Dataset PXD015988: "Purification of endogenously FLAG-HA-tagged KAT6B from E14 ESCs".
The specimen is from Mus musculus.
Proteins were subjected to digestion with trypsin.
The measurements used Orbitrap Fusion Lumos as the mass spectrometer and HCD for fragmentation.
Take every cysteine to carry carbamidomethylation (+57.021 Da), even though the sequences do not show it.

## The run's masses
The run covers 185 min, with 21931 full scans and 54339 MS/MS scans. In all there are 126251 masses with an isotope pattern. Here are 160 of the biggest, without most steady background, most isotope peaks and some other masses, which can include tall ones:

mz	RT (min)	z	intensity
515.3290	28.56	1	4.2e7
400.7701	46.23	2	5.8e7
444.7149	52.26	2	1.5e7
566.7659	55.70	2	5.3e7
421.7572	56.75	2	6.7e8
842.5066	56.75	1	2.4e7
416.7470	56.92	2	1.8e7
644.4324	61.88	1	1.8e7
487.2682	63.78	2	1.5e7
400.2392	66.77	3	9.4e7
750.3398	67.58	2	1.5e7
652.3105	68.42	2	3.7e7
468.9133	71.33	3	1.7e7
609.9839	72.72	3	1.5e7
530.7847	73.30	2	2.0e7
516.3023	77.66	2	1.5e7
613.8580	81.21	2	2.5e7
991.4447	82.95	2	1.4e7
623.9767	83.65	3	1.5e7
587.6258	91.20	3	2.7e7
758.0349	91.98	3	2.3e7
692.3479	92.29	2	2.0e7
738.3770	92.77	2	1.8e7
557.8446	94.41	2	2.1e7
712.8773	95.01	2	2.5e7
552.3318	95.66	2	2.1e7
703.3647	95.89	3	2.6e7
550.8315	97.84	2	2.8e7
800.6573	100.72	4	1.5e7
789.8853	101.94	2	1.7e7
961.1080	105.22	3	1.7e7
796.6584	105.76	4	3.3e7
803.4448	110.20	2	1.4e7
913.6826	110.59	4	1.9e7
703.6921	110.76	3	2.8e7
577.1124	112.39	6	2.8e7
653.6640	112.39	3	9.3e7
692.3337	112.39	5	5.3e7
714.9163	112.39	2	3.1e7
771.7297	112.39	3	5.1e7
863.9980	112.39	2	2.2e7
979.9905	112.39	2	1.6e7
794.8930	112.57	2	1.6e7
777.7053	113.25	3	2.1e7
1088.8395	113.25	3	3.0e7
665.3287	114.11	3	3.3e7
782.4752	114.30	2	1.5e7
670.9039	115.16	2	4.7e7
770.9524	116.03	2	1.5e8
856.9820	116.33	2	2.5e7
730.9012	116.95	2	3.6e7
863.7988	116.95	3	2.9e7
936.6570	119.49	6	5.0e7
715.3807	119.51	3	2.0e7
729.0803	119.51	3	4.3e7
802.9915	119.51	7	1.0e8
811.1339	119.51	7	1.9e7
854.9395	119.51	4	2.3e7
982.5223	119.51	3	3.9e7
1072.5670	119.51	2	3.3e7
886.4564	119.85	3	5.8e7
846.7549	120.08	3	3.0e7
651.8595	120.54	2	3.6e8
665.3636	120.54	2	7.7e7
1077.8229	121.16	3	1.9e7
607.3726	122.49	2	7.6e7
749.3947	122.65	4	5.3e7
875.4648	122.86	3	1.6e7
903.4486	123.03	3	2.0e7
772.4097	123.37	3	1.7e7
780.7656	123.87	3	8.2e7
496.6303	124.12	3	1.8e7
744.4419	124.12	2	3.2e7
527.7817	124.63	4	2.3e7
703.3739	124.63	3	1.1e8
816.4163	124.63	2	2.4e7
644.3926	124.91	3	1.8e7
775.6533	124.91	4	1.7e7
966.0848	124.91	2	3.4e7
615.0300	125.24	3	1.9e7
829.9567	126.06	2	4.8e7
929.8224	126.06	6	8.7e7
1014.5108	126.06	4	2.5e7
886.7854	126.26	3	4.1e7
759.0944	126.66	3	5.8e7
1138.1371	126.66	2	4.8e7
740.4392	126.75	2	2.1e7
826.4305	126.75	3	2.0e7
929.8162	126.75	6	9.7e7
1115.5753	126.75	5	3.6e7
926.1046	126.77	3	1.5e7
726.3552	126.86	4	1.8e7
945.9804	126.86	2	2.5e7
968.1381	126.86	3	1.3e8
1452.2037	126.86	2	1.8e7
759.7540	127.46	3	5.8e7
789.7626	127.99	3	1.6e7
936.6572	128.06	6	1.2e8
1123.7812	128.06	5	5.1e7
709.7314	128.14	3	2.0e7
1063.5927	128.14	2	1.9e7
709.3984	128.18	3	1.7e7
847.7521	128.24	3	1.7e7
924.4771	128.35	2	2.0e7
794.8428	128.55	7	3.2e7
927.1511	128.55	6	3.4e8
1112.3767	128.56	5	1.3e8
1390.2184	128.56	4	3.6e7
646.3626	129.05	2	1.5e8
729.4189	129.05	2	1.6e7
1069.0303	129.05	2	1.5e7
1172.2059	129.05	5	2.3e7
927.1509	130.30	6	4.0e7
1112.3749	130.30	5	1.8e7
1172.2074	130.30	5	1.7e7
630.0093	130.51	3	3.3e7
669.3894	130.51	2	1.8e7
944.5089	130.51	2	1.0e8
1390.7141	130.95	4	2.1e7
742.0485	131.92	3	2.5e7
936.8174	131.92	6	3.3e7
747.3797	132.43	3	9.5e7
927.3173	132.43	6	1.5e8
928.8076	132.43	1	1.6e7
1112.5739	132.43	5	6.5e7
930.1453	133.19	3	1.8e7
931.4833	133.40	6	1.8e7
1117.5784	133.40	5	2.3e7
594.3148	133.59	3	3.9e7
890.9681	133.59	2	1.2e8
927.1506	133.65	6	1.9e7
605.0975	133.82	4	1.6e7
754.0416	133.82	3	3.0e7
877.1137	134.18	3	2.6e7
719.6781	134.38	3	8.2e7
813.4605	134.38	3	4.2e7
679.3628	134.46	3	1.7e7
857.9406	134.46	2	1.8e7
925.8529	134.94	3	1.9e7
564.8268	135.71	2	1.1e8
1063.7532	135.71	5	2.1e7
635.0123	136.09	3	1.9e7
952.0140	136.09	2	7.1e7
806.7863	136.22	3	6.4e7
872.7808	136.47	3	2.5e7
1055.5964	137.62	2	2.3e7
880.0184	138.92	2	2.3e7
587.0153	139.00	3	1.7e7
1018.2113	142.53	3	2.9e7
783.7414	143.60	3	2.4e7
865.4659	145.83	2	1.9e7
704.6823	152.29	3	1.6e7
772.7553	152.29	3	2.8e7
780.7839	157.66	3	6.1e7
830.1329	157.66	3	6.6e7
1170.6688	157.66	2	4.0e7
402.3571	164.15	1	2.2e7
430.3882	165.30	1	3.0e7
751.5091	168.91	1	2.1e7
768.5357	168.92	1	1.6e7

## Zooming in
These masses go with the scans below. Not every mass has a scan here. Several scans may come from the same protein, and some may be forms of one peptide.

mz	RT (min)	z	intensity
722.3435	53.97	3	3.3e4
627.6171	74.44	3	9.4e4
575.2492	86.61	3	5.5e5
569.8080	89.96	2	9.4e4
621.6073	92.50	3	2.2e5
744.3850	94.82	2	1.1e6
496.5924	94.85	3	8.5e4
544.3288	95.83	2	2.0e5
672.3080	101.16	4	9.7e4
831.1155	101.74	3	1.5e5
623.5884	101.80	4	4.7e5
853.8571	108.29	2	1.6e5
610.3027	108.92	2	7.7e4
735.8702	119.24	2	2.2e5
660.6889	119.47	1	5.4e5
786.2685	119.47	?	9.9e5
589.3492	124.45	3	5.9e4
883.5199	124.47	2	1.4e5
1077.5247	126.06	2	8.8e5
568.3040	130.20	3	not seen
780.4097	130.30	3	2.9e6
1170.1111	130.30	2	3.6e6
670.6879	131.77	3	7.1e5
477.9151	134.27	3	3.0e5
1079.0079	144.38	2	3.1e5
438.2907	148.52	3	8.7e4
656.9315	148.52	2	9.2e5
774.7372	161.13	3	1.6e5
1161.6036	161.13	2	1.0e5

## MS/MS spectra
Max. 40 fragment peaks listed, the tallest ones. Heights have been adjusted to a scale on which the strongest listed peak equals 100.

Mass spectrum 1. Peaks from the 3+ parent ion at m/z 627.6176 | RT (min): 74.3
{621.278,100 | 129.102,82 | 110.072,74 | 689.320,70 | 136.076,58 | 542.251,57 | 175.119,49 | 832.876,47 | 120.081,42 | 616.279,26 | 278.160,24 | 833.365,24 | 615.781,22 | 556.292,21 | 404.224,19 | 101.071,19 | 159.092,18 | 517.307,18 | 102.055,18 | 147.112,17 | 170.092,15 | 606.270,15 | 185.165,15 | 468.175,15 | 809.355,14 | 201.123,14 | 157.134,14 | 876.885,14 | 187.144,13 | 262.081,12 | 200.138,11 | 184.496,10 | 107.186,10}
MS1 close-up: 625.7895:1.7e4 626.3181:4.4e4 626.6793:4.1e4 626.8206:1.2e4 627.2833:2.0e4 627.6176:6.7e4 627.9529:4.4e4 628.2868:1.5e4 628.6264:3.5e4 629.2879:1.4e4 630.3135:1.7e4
Explained peaks: [(101.07, "a1"), (110.07, "imm. H"), (120.08, "imm. F"), (136.08, "imm. Y"), (175.12, "y1"), (278.16, "y4 2+"), (542.25, "y8 2+"), (615.78, "y9 2+"), (616.28, "y9 2+ iso1"), (621.28, "parent-H2O 3+"), (689.32, "y10 2+"), (832.88, "y13 2+")]
Assignment: QSATDFFSYYDSHRR at M+1 - probable

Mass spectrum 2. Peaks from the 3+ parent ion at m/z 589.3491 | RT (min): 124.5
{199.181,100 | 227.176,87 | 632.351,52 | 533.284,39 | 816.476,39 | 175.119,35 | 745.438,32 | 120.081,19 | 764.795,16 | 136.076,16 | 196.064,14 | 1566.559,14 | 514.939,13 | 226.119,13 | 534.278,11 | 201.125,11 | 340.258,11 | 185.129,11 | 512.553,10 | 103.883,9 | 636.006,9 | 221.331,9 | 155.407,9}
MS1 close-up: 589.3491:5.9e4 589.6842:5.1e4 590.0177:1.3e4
Explained peaks: [(175.12, "y1"), (185.13, "int LA"), (199.18, "a2"), (226.12, "int PQ"), (227.18, "b2"), (340.26, "b3"), (533.28, "y4"), (632.35, "y5"), (745.44, "y6"), (816.48, "y7")]
Assignment: LIILASGGPQALVNIMR - probable

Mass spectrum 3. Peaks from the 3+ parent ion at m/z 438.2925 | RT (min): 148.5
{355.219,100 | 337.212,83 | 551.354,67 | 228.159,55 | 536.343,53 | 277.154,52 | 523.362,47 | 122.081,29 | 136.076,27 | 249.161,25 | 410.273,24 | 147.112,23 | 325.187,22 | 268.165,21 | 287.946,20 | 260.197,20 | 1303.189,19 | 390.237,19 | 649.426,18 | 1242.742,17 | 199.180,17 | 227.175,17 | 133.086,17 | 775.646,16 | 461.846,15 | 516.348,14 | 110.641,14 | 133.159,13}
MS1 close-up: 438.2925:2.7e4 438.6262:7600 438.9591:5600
Explained peaks: [(136.08, "imm. Y"), (147.11, "y1"), (260.20, "y2"), (268.17, "b3"), (325.19, "int PGLG"), (390.24, "int IIY"), (523.36, "a6"), (536.34, "y4"), (551.35, "b6"), (649.43, "y5")]
Assignment: LPGLGIIIYLLK - confident

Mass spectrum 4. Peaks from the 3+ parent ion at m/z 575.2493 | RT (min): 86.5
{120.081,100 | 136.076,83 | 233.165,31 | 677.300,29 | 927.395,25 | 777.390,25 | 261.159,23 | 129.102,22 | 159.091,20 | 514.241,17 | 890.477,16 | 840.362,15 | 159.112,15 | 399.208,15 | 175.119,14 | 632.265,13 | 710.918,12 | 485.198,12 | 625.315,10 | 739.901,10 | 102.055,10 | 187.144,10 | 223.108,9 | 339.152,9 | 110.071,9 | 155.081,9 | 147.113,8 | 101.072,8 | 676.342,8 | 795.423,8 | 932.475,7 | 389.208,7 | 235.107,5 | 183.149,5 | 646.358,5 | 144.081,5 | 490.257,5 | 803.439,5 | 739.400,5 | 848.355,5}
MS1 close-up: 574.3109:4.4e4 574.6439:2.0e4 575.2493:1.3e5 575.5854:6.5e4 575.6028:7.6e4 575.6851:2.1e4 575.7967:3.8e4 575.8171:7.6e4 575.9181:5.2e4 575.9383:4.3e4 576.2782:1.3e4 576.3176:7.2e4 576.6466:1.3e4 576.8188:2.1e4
Explained peaks: [(101.07, "a1"), (110.07, "imm. H"), (120.08, "imm. F"), (136.08, "imm. Y"), (175.12, "y1"), (235.11, "int FS"), (339.15, "y5 2+"), (399.21, "y3"), (485.20, "b5-H2O"), (514.24, "y4"), (632.27, "b6-H2O"), (677.30, "y5"), (840.36, "y6"), (927.40, "y7")]
Assignment: QSATDFFSYYDSHR - probable

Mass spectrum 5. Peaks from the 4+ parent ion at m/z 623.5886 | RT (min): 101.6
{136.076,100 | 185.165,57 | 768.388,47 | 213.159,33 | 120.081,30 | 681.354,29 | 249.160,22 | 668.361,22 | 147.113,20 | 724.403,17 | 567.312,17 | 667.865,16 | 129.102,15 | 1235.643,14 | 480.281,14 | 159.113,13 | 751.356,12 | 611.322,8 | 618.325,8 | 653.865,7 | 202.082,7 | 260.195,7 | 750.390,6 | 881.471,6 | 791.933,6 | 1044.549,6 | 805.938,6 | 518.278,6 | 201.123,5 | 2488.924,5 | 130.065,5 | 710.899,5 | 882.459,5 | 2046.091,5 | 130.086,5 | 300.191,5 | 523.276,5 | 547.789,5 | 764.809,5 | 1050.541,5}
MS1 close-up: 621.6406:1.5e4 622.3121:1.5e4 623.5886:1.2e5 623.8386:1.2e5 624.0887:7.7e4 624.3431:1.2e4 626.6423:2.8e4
Explained peaks: [(129.10, "y1-H2O"), (130.09, "y1-NH3"), (136.08, "imm. Y"), (147.11, "y1"), (185.17, "a2"), (201.12, "int LS"), (202.08, "int SN"), (213.16, "b2"), (260.20, "y2"), (300.19, "b3"), (480.28, "y4"), (518.28, "b9 2+"), (567.31, "y5"), (611.32, "b10 2+"), (667.87, "b11 2+"), (668.36, "b11 2+ iso1"), (681.35, "y6"), (724.40, "b12 2+"), (751.36, "y7-NH3"), (768.39, "y7"), (805.94, "b13 2+"), (881.47, "y8")]
Assignment: IVSVDKQHQWLLYLSNSGYLK - confident

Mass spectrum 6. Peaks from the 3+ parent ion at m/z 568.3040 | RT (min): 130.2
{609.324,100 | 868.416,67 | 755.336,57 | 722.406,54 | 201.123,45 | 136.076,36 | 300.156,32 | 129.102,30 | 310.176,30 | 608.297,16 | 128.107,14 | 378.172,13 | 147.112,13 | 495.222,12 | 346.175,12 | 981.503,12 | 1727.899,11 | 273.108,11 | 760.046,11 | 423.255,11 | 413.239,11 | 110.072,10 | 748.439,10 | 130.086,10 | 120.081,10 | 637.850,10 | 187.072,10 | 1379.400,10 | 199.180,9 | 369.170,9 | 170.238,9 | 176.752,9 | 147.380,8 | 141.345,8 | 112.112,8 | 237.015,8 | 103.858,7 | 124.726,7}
Explained peaks: [(110.07, "imm. H"), (129.10, "y1-H2O"), (130.09, "y1-NH3"), (136.08, "imm. Y"), (147.11, "y1"), (187.07, "int GE"), (201.12, "a2"), (300.16, "int IGE"), (310.18, "y2"), (369.17, "b6-H2O 2+"), (378.17, "b6 2+"), (413.24, "int LIGE"), (423.26, "y3"), (495.22, "b4"), (608.30, "b5"), (609.32, "y5"), (722.41, "y6"), (755.34, "b6"), (868.42, "b7"), (981.50, "b8")]
Assignment: DLEHLM[+15.9949]LLIGELYK - confident

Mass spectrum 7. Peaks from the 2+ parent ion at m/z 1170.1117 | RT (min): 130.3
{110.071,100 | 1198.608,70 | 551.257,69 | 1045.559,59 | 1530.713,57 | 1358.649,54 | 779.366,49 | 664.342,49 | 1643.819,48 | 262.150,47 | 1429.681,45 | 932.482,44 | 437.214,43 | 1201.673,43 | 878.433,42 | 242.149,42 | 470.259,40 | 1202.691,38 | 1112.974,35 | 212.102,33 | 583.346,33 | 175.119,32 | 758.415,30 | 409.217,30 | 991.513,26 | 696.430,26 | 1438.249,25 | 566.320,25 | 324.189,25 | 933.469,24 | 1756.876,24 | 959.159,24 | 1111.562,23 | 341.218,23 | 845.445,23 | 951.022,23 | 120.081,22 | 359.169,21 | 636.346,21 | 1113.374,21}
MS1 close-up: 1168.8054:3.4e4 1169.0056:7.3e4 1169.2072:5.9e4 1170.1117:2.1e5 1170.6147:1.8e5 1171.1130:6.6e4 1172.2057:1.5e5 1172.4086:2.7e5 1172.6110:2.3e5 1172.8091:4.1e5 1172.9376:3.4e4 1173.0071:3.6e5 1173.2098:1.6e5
Explained peaks: [(175.12, "y1"), (242.15, "b2"), (324.19, "b3-NH3"), (341.22, "b3"), (470.26, "b4"), (566.32, "b5-NH3"), (583.35, "b5"), (696.43, "b6"), (991.51, "y17-NH3 2+"), (1198.61, "y10"), (1358.65, "y11"), (1429.68, "y12"), (1530.71, "y13"), (1643.82, "y14"), (1756.88, "y15")]
Assignment: QLVEIILTACPQELIQAEDR - confident

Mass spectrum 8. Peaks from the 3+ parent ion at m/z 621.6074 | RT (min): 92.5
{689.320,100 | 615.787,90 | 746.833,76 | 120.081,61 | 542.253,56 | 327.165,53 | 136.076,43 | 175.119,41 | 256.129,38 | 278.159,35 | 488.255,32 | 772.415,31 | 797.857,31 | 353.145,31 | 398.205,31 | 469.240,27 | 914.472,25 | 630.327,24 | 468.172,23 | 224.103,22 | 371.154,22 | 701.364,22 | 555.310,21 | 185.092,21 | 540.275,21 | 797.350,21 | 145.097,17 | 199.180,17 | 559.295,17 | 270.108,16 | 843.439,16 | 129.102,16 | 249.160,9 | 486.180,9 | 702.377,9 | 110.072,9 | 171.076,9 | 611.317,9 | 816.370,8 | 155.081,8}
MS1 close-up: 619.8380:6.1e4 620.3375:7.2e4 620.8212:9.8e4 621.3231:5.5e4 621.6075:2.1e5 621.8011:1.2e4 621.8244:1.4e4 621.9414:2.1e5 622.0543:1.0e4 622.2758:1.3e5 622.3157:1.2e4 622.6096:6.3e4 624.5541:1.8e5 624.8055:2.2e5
Explained peaks: [(110.07, "imm. H"), (120.08, "imm. F"), (136.08, "imm. Y"), (171.08, "a2"), (175.12, "y1"), (270.11, "b3"), (278.16, "y4 2+"), (353.15, "b4-H2O"), (371.15, "b4"), (468.17, "b5-H2O"), (486.18, "b5"), (542.25, "y8 2+"), (555.31, "y4"), (615.79, "y9 2+"), (689.32, "y10 2+"), (746.83, "y11 2+"), (797.35, "y12 2+"), (797.86, "y12 2+ iso1"), (816.37, "y6-NH3")]
Assignment: [-17.0265]-QSATDFFSYYDSHRR - confident

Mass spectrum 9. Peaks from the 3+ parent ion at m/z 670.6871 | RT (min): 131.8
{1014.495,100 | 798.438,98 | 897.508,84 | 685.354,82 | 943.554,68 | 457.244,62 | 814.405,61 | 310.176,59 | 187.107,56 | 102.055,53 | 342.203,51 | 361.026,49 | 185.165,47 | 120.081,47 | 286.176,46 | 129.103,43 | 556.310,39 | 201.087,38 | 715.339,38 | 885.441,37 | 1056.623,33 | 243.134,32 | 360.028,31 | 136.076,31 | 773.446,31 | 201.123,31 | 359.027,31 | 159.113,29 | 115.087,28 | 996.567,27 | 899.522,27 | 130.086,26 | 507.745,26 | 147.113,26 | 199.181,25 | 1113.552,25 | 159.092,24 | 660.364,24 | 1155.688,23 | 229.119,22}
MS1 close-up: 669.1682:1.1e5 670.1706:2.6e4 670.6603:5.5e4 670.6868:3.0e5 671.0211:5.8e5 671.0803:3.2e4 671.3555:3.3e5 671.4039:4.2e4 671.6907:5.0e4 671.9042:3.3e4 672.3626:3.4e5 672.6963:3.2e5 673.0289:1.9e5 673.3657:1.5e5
Explained peaks: [(102.06, "imm. E"), (115.09, "a2"), (120.08, "imm. F"), (129.10, "y1-H2O"), (130.09, "y1-NH3"), (136.08, "imm. Y"), (147.11, "y1"), (159.09, "imm. W"), (201.09, "int AE"), (201.12, "int EV-CO"), (229.12, "int EV"), (243.13, "int LE"), (310.18, "y2"), (342.20, "int VLE"), (457.24, "y3"), (507.75, "b9 2+"), (556.31, "y4"), (685.35, "y5"), (715.34, "b6"), (798.44, "y6"), (814.41, "b7"), (885.44, "b8"), (897.51, "y7"), (996.57, "y8"), (1014.50, "b9"), (1113.55, "b10")]
Assignment: AAEKWEVAEVVLEVFYK - confident

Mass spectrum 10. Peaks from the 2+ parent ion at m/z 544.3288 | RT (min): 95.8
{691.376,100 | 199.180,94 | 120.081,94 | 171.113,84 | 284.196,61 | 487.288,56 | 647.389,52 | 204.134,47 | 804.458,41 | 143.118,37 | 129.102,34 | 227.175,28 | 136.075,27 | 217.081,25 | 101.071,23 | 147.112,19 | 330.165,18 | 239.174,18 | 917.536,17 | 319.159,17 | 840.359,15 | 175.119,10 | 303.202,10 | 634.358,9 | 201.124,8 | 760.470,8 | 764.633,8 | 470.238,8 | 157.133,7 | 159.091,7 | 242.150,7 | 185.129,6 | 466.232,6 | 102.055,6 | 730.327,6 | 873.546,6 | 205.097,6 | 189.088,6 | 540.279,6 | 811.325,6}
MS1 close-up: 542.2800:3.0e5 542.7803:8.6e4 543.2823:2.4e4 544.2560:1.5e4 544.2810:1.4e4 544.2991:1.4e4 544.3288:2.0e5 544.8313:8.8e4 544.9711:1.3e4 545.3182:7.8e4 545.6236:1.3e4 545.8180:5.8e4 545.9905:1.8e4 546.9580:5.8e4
Explained peaks: [(120.08, "imm. F"), (129.10, "y1-H2O"), (143.12, "a2"), (147.11, "y1"), (157.13, "int AL-CO"), (171.11, "b2"), (185.13, "int AL"), (199.18, "int LI-CO"), (204.13, "y2"), (205.10, "int GF"), (227.18, "int LI"), (284.20, "b3"), (303.20, "y3"), (487.29, "y5"), (634.36, "y6"), (691.38, "y7"), (804.46, "y8"), (917.54, "y9")]
Assignment: VALIGFPSVGK - confident

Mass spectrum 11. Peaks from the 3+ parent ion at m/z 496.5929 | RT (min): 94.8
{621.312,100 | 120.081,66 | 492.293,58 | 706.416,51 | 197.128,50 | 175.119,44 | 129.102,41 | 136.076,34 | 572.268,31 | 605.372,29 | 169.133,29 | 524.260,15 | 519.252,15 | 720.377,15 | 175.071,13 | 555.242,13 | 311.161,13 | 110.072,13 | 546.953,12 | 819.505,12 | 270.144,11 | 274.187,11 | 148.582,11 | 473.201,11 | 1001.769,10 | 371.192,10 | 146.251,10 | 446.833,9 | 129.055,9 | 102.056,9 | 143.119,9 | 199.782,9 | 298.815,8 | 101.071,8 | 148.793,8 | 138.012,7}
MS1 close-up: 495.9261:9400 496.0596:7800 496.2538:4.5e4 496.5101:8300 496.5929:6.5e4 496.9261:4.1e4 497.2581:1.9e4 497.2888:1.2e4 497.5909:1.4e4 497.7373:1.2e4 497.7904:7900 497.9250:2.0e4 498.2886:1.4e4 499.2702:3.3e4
Explained peaks: [(101.07, "a1"), (136.08, "imm. Y"), (175.12, "y1"), (311.16, "y4 2+"), (473.20, "b4"), (524.26, "y3"), (555.24, "b5-NH3"), (572.27, "b5"), (621.31, "y4"), (720.38, "y5")]
Assignment: QDTQVPVVPYWR - confident

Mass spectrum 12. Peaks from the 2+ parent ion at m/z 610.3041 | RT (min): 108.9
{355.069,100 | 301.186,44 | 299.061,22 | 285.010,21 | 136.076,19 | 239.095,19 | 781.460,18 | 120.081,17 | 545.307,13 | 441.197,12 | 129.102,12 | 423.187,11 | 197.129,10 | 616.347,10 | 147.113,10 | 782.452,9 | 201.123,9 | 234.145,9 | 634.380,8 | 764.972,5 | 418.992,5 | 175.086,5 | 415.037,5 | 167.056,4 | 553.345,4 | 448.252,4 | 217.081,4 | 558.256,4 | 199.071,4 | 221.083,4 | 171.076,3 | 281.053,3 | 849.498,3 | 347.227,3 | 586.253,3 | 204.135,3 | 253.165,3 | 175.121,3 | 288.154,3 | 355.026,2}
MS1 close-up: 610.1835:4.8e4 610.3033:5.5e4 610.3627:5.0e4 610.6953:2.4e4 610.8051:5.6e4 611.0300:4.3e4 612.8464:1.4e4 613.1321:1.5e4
Explained peaks: [(120.08, "imm. F"), (129.10, "y1-H2O"), (136.08, "imm. Y"), (147.11, "y1"), (197.13, "a2"), (204.14, "y2"), (301.19, "y3"), (423.19, "b4-H2O"), (441.20, "b4"), (448.25, "y4"), (545.31, "y5"), (586.25, "b5-H2O"), (616.35, "y6")]
Assignment: [-17.0265]-QLDTYAPFPGK - confident

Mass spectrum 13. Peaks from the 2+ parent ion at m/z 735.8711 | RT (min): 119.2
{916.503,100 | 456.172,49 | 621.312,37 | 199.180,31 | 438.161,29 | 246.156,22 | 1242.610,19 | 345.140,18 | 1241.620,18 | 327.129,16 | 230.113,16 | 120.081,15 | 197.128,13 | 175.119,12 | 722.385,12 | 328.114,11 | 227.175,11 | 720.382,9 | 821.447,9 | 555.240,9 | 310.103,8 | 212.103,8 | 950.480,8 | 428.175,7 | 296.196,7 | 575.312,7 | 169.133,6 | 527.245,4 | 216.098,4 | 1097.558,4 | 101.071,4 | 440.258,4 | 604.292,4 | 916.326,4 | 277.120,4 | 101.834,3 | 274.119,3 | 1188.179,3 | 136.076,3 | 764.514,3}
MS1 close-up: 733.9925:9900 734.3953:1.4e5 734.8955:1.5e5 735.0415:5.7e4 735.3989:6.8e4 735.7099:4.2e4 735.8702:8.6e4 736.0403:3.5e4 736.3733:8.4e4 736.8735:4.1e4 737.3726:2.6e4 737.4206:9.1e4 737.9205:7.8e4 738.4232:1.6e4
Against scan 11, the neutral mass is about 17.03 Da lighter. Recurring here: that scan's y1, y4 and y5. Moved by the same mass: that scan's b4 to 456.17, b5 to 555.24.
Explained peaks: [(101.07, "imm. Q"), (136.08, "imm. Y"), (169.13, "int VP-CO"), (175.12, "y1"), (197.13, "int VP"), (212.10, "int TQ-H2O"), (230.11, "int TQ"), (296.20, "int VPV"), (310.10, "b3-H2O"), (327.13, "int DTQ-H2O"), (328.11, "b3"), (345.14, "int DTQ"), (428.18, "a4"), (438.16, "b4-H2O"), (456.17, "b4"), (527.25, "a5"), (555.24, "b5"), (604.29, "y4-NH3"), (621.31, "y4"), (720.38, "y5"), (916.50, "y7")]
Assignment: [-17.0265]-QDTQVPVVPYWR - confident
Likely co-fragmented peptide: LLGSFEVFITDAR, charge 2, m/z 734.39; its peaks: b2 227.18, y2 246.16, y5 575.31, y6 722.39, y7 821.45, y9 1097.56, y11 1241.62

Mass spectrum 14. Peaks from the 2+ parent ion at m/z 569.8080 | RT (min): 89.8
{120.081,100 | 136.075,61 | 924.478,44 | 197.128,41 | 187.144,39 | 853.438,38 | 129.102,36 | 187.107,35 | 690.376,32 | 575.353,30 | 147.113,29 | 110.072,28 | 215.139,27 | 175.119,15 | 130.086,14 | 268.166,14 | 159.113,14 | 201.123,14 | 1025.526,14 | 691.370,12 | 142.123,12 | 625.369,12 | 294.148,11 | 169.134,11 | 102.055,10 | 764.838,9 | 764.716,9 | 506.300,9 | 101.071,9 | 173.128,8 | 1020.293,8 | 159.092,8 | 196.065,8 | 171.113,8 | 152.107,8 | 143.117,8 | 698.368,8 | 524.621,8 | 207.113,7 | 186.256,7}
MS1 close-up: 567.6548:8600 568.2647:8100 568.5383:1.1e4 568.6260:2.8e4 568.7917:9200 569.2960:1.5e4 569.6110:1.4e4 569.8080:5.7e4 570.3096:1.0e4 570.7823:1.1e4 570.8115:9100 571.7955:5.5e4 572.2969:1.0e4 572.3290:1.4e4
Explained peaks: [(136.08, "imm. Y"), (173.13, "int IS-CO"), (175.12, "y1"), (187.14, "a2"), (197.13, "b2-H2O"), (201.12, "int IS"), (215.14, "b2"), (268.17, "b3-H2O"), (575.35, "y5"), (690.38, "y6"), (853.44, "y7"), (924.48, "y8"), (1025.53, "y9")]
Assignment: LTAYDLISSR - confident

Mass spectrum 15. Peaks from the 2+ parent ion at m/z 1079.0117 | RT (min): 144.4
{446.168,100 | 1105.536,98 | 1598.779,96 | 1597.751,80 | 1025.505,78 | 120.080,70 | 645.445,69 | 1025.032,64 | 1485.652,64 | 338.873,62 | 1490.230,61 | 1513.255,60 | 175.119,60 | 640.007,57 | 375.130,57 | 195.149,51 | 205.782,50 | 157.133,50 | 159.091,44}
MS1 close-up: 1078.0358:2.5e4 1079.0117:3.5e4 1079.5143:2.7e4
Explained peaks: [(175.12, "y1"), (375.13, "b3"), (446.17, "b4"), (1105.54, "y10"), (1597.75, "y14")]
Assignment: ENMAIIESYGAALMEVVCR at M+1 - likely

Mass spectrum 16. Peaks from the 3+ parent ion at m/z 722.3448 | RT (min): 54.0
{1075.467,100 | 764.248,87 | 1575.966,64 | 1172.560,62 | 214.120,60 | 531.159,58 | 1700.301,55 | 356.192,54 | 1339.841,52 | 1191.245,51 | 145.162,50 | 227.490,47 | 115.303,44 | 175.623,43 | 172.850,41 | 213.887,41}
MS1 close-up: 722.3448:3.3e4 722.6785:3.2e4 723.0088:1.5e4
Explained peaks: [(214.12, "b3"), (356.19, "b5"), (1075.47, "y10")]
Assignment: AAAAAAPAGGPAAAAPSGENEAESR - possible

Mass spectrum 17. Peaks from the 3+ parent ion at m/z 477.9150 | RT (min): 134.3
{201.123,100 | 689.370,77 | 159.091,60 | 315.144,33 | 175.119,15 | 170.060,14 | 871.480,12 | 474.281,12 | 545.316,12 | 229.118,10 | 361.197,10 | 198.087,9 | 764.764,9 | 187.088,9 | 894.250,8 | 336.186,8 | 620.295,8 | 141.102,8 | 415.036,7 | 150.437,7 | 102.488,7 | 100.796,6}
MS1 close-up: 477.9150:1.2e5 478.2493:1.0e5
Explained peaks: [(159.09, "imm. W"), (175.12, "y1"), (201.12, "a2"), (229.12, "b2"), (315.14, "int WQ"), (336.19, "y6-H2O 2+"), (361.20, "y2"), (474.28, "y3"), (545.32, "y4"), (689.37, "y6"), (871.48, "y8-H2O")]
Assignment: DIWQTVGSALWR - confident

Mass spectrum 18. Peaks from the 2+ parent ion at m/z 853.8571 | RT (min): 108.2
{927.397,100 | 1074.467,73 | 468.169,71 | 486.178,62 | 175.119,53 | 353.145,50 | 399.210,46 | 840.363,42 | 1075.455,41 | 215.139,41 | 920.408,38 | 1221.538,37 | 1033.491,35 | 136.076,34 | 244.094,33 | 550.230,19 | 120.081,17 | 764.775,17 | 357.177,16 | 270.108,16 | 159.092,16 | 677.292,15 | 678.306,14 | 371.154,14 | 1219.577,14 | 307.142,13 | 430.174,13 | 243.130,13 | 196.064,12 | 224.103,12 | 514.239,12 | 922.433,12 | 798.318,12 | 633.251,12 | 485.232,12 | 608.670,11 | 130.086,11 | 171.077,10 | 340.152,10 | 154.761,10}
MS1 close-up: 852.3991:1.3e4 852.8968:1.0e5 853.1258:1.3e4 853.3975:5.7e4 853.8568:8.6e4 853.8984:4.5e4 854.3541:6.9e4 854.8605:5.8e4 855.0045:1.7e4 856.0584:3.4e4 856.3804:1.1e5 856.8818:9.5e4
Against scan 4, this peptide measures about 17.03 Da lighter. Shared peaks include that scan's y1, y3, y4, y5, y6 and y7.
Explained peaks: [(120.08, "imm. F"), (136.08, "imm. Y"), (171.08, "a2"), (175.12, "y1"), (270.11, "b3"), (353.15, "b4-H2O"), (371.15, "b4"), (399.21, "y3"), (468.17, "b5-H2O"), (486.18, "b5"), (514.24, "y4"), (633.25, "b6"), (677.29, "y5"), (840.36, "y6"), (927.40, "y7"), (1074.47, "y8"), (1221.54, "y9")]
Assignment: [-17.0265]-QSATDFFSYYDSHR - confident

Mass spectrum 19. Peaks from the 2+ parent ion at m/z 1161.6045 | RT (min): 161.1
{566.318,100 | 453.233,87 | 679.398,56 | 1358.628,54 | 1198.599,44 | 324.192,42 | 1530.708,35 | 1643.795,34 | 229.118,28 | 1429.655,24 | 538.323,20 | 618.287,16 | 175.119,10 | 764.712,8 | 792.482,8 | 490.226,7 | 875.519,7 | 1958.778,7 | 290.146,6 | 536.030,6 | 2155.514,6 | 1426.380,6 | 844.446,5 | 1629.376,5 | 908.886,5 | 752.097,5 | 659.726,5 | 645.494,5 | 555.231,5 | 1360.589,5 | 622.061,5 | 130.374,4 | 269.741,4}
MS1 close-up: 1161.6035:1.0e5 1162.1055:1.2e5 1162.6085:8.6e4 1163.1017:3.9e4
Against scan 7, the neutral mass is about 17.01 Da lighter. The peaks in common include that scan's y1, y10, y11, y12, y13 and y14. Moved by the same mass: that scan's b4 to 453.23, b5 to 566.32.
Explained peaks: [(175.12, "y1"), (229.12, "int VE"), (290.15, "y2"), (324.19, "b3"), (453.23, "b4"), (490.23, "y4"), (538.32, "a5"), (566.32, "b5"), (618.29, "y5"), (679.40, "b6"), (792.48, "b7"), (844.45, "y7"), (875.52, "b8-H2O"), (1198.60, "y10"), (1358.63, "y11"), (1429.66, "y12"), (1530.71, "y13"), (1643.80, "y14")]
Assignment: [-17.0265]-QLVEIILTACPQELIQAEDR - confident

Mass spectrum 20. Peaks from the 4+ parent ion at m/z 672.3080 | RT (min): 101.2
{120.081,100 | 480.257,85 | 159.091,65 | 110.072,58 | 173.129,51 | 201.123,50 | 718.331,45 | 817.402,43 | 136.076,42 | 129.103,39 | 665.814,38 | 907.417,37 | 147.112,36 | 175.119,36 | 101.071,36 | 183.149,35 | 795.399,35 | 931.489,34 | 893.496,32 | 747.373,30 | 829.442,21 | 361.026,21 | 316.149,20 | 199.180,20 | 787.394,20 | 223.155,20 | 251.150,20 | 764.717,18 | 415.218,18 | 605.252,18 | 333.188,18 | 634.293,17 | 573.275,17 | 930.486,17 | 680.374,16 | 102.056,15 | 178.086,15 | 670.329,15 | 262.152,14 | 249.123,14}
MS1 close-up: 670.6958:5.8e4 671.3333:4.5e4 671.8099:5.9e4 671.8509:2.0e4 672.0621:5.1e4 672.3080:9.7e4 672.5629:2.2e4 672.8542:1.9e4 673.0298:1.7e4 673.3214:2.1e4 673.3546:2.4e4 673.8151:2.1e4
Explained peaks: [(102.06, "imm. E"), (110.07, "imm. H"), (120.08, "imm. F"), (136.08, "imm. Y"), (173.13, "int SL-CO"), (175.12, "y1"), (201.12, "int SL"), (223.16, "a2"), (251.15, "b2"), (262.15, "y2"), (316.15, "int DSL"), (333.19, "y3"), (480.26, "y4"), (665.81, "b10 2+"), (680.37, "y6"), (795.40, "y7"), (907.42, "y8-NH3")]
Assignment: HLEYYLLHCTPMDSQ[+0.9840]DSLFASR at M+2 - likely or HLEYYLLHCTPMDSQDSLFASR at M+3 - unlikely

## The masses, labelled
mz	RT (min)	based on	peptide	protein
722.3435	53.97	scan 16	AAAAAAPAGGPAAAAPSGENEAESR (uncertain)	Trim24, if the peptide is right
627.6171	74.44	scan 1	QSATDFFSYYDSHRR at M+1	Nup205
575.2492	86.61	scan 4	QSATDFFSYYDSHR	Nup205
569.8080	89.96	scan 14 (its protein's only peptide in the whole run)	LTAYDLISSR	Pms1 (rests on one peptide)
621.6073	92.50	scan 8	[-17.0265]-QSATDFFSYYDSHRR	Nup205
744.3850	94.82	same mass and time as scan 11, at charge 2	QDTQVPVVPYWR	Nup205
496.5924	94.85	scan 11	QDTQVPVVPYWR	Nup205
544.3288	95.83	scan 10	VALIGFPSVGK	Drg2
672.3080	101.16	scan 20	HLEYYLLHCTPMDSQ[+0.9840]DSLFASR at M+2 (uncertain)	Nup205
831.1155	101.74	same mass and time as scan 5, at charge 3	IVSVDKQHQWLLYLSNSGYLK	Nup205
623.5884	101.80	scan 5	IVSVDKQHQWLLYLSNSGYLK	Nup205
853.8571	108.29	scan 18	[-17.0265]-QSATDFFSYYDSHR	Nup205
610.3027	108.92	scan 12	[-17.0265]-QLDTYAPFPGK	Nup205
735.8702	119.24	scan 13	[-17.0265]-QDTQVPVVPYWR	Nup205
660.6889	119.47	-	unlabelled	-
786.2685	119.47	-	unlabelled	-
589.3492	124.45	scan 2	LIILASGGPQALVNIMR	Ctnnb1
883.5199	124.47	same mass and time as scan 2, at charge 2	LIILASGGPQALVNIMR	Ctnnb1
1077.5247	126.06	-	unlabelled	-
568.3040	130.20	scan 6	DLEHLM[+15.9949]LLIGELYK	Nup205
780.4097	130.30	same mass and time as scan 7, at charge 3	QLVEIILTACPQELIQAEDR	Nup205
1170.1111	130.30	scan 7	QLVEIILTACPQELIQAEDR	Nup205
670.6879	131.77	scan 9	AAEKWEVAEVVLEVFYK	Nup205
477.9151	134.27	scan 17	DIWQTVGSALWR	Nup205
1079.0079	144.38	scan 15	ENMAIIESYGAALMEVVCR at M+1 (uncertain)	Nup205, if the peptide is right
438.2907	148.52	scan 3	LPGLGIIIYLLK	Nup205
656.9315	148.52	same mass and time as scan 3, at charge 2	LPGLGIIIYLLK	Nup205
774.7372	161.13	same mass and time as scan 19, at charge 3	[-17.0265]-QLVEIILTACPQELIQAEDR	Nup205
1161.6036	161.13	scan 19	[-17.0265]-QLVEIILTACPQELIQAEDR	Nup205

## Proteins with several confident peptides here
- Scans 1, 3, 4, 5, 6, 7, 8, 9, 11, 12, 13, 17, 18, 19 and 20: 11 peptides of MKIAA0225 protein (Nup205, Q6ZQG1). These scans cover residues 78-89, 497-510, 814-830, 888-898, 1347-1366, 1562-1582, 1857-1895 and 1967-1988 of its 2067 residues. Scan 15 may belong here too.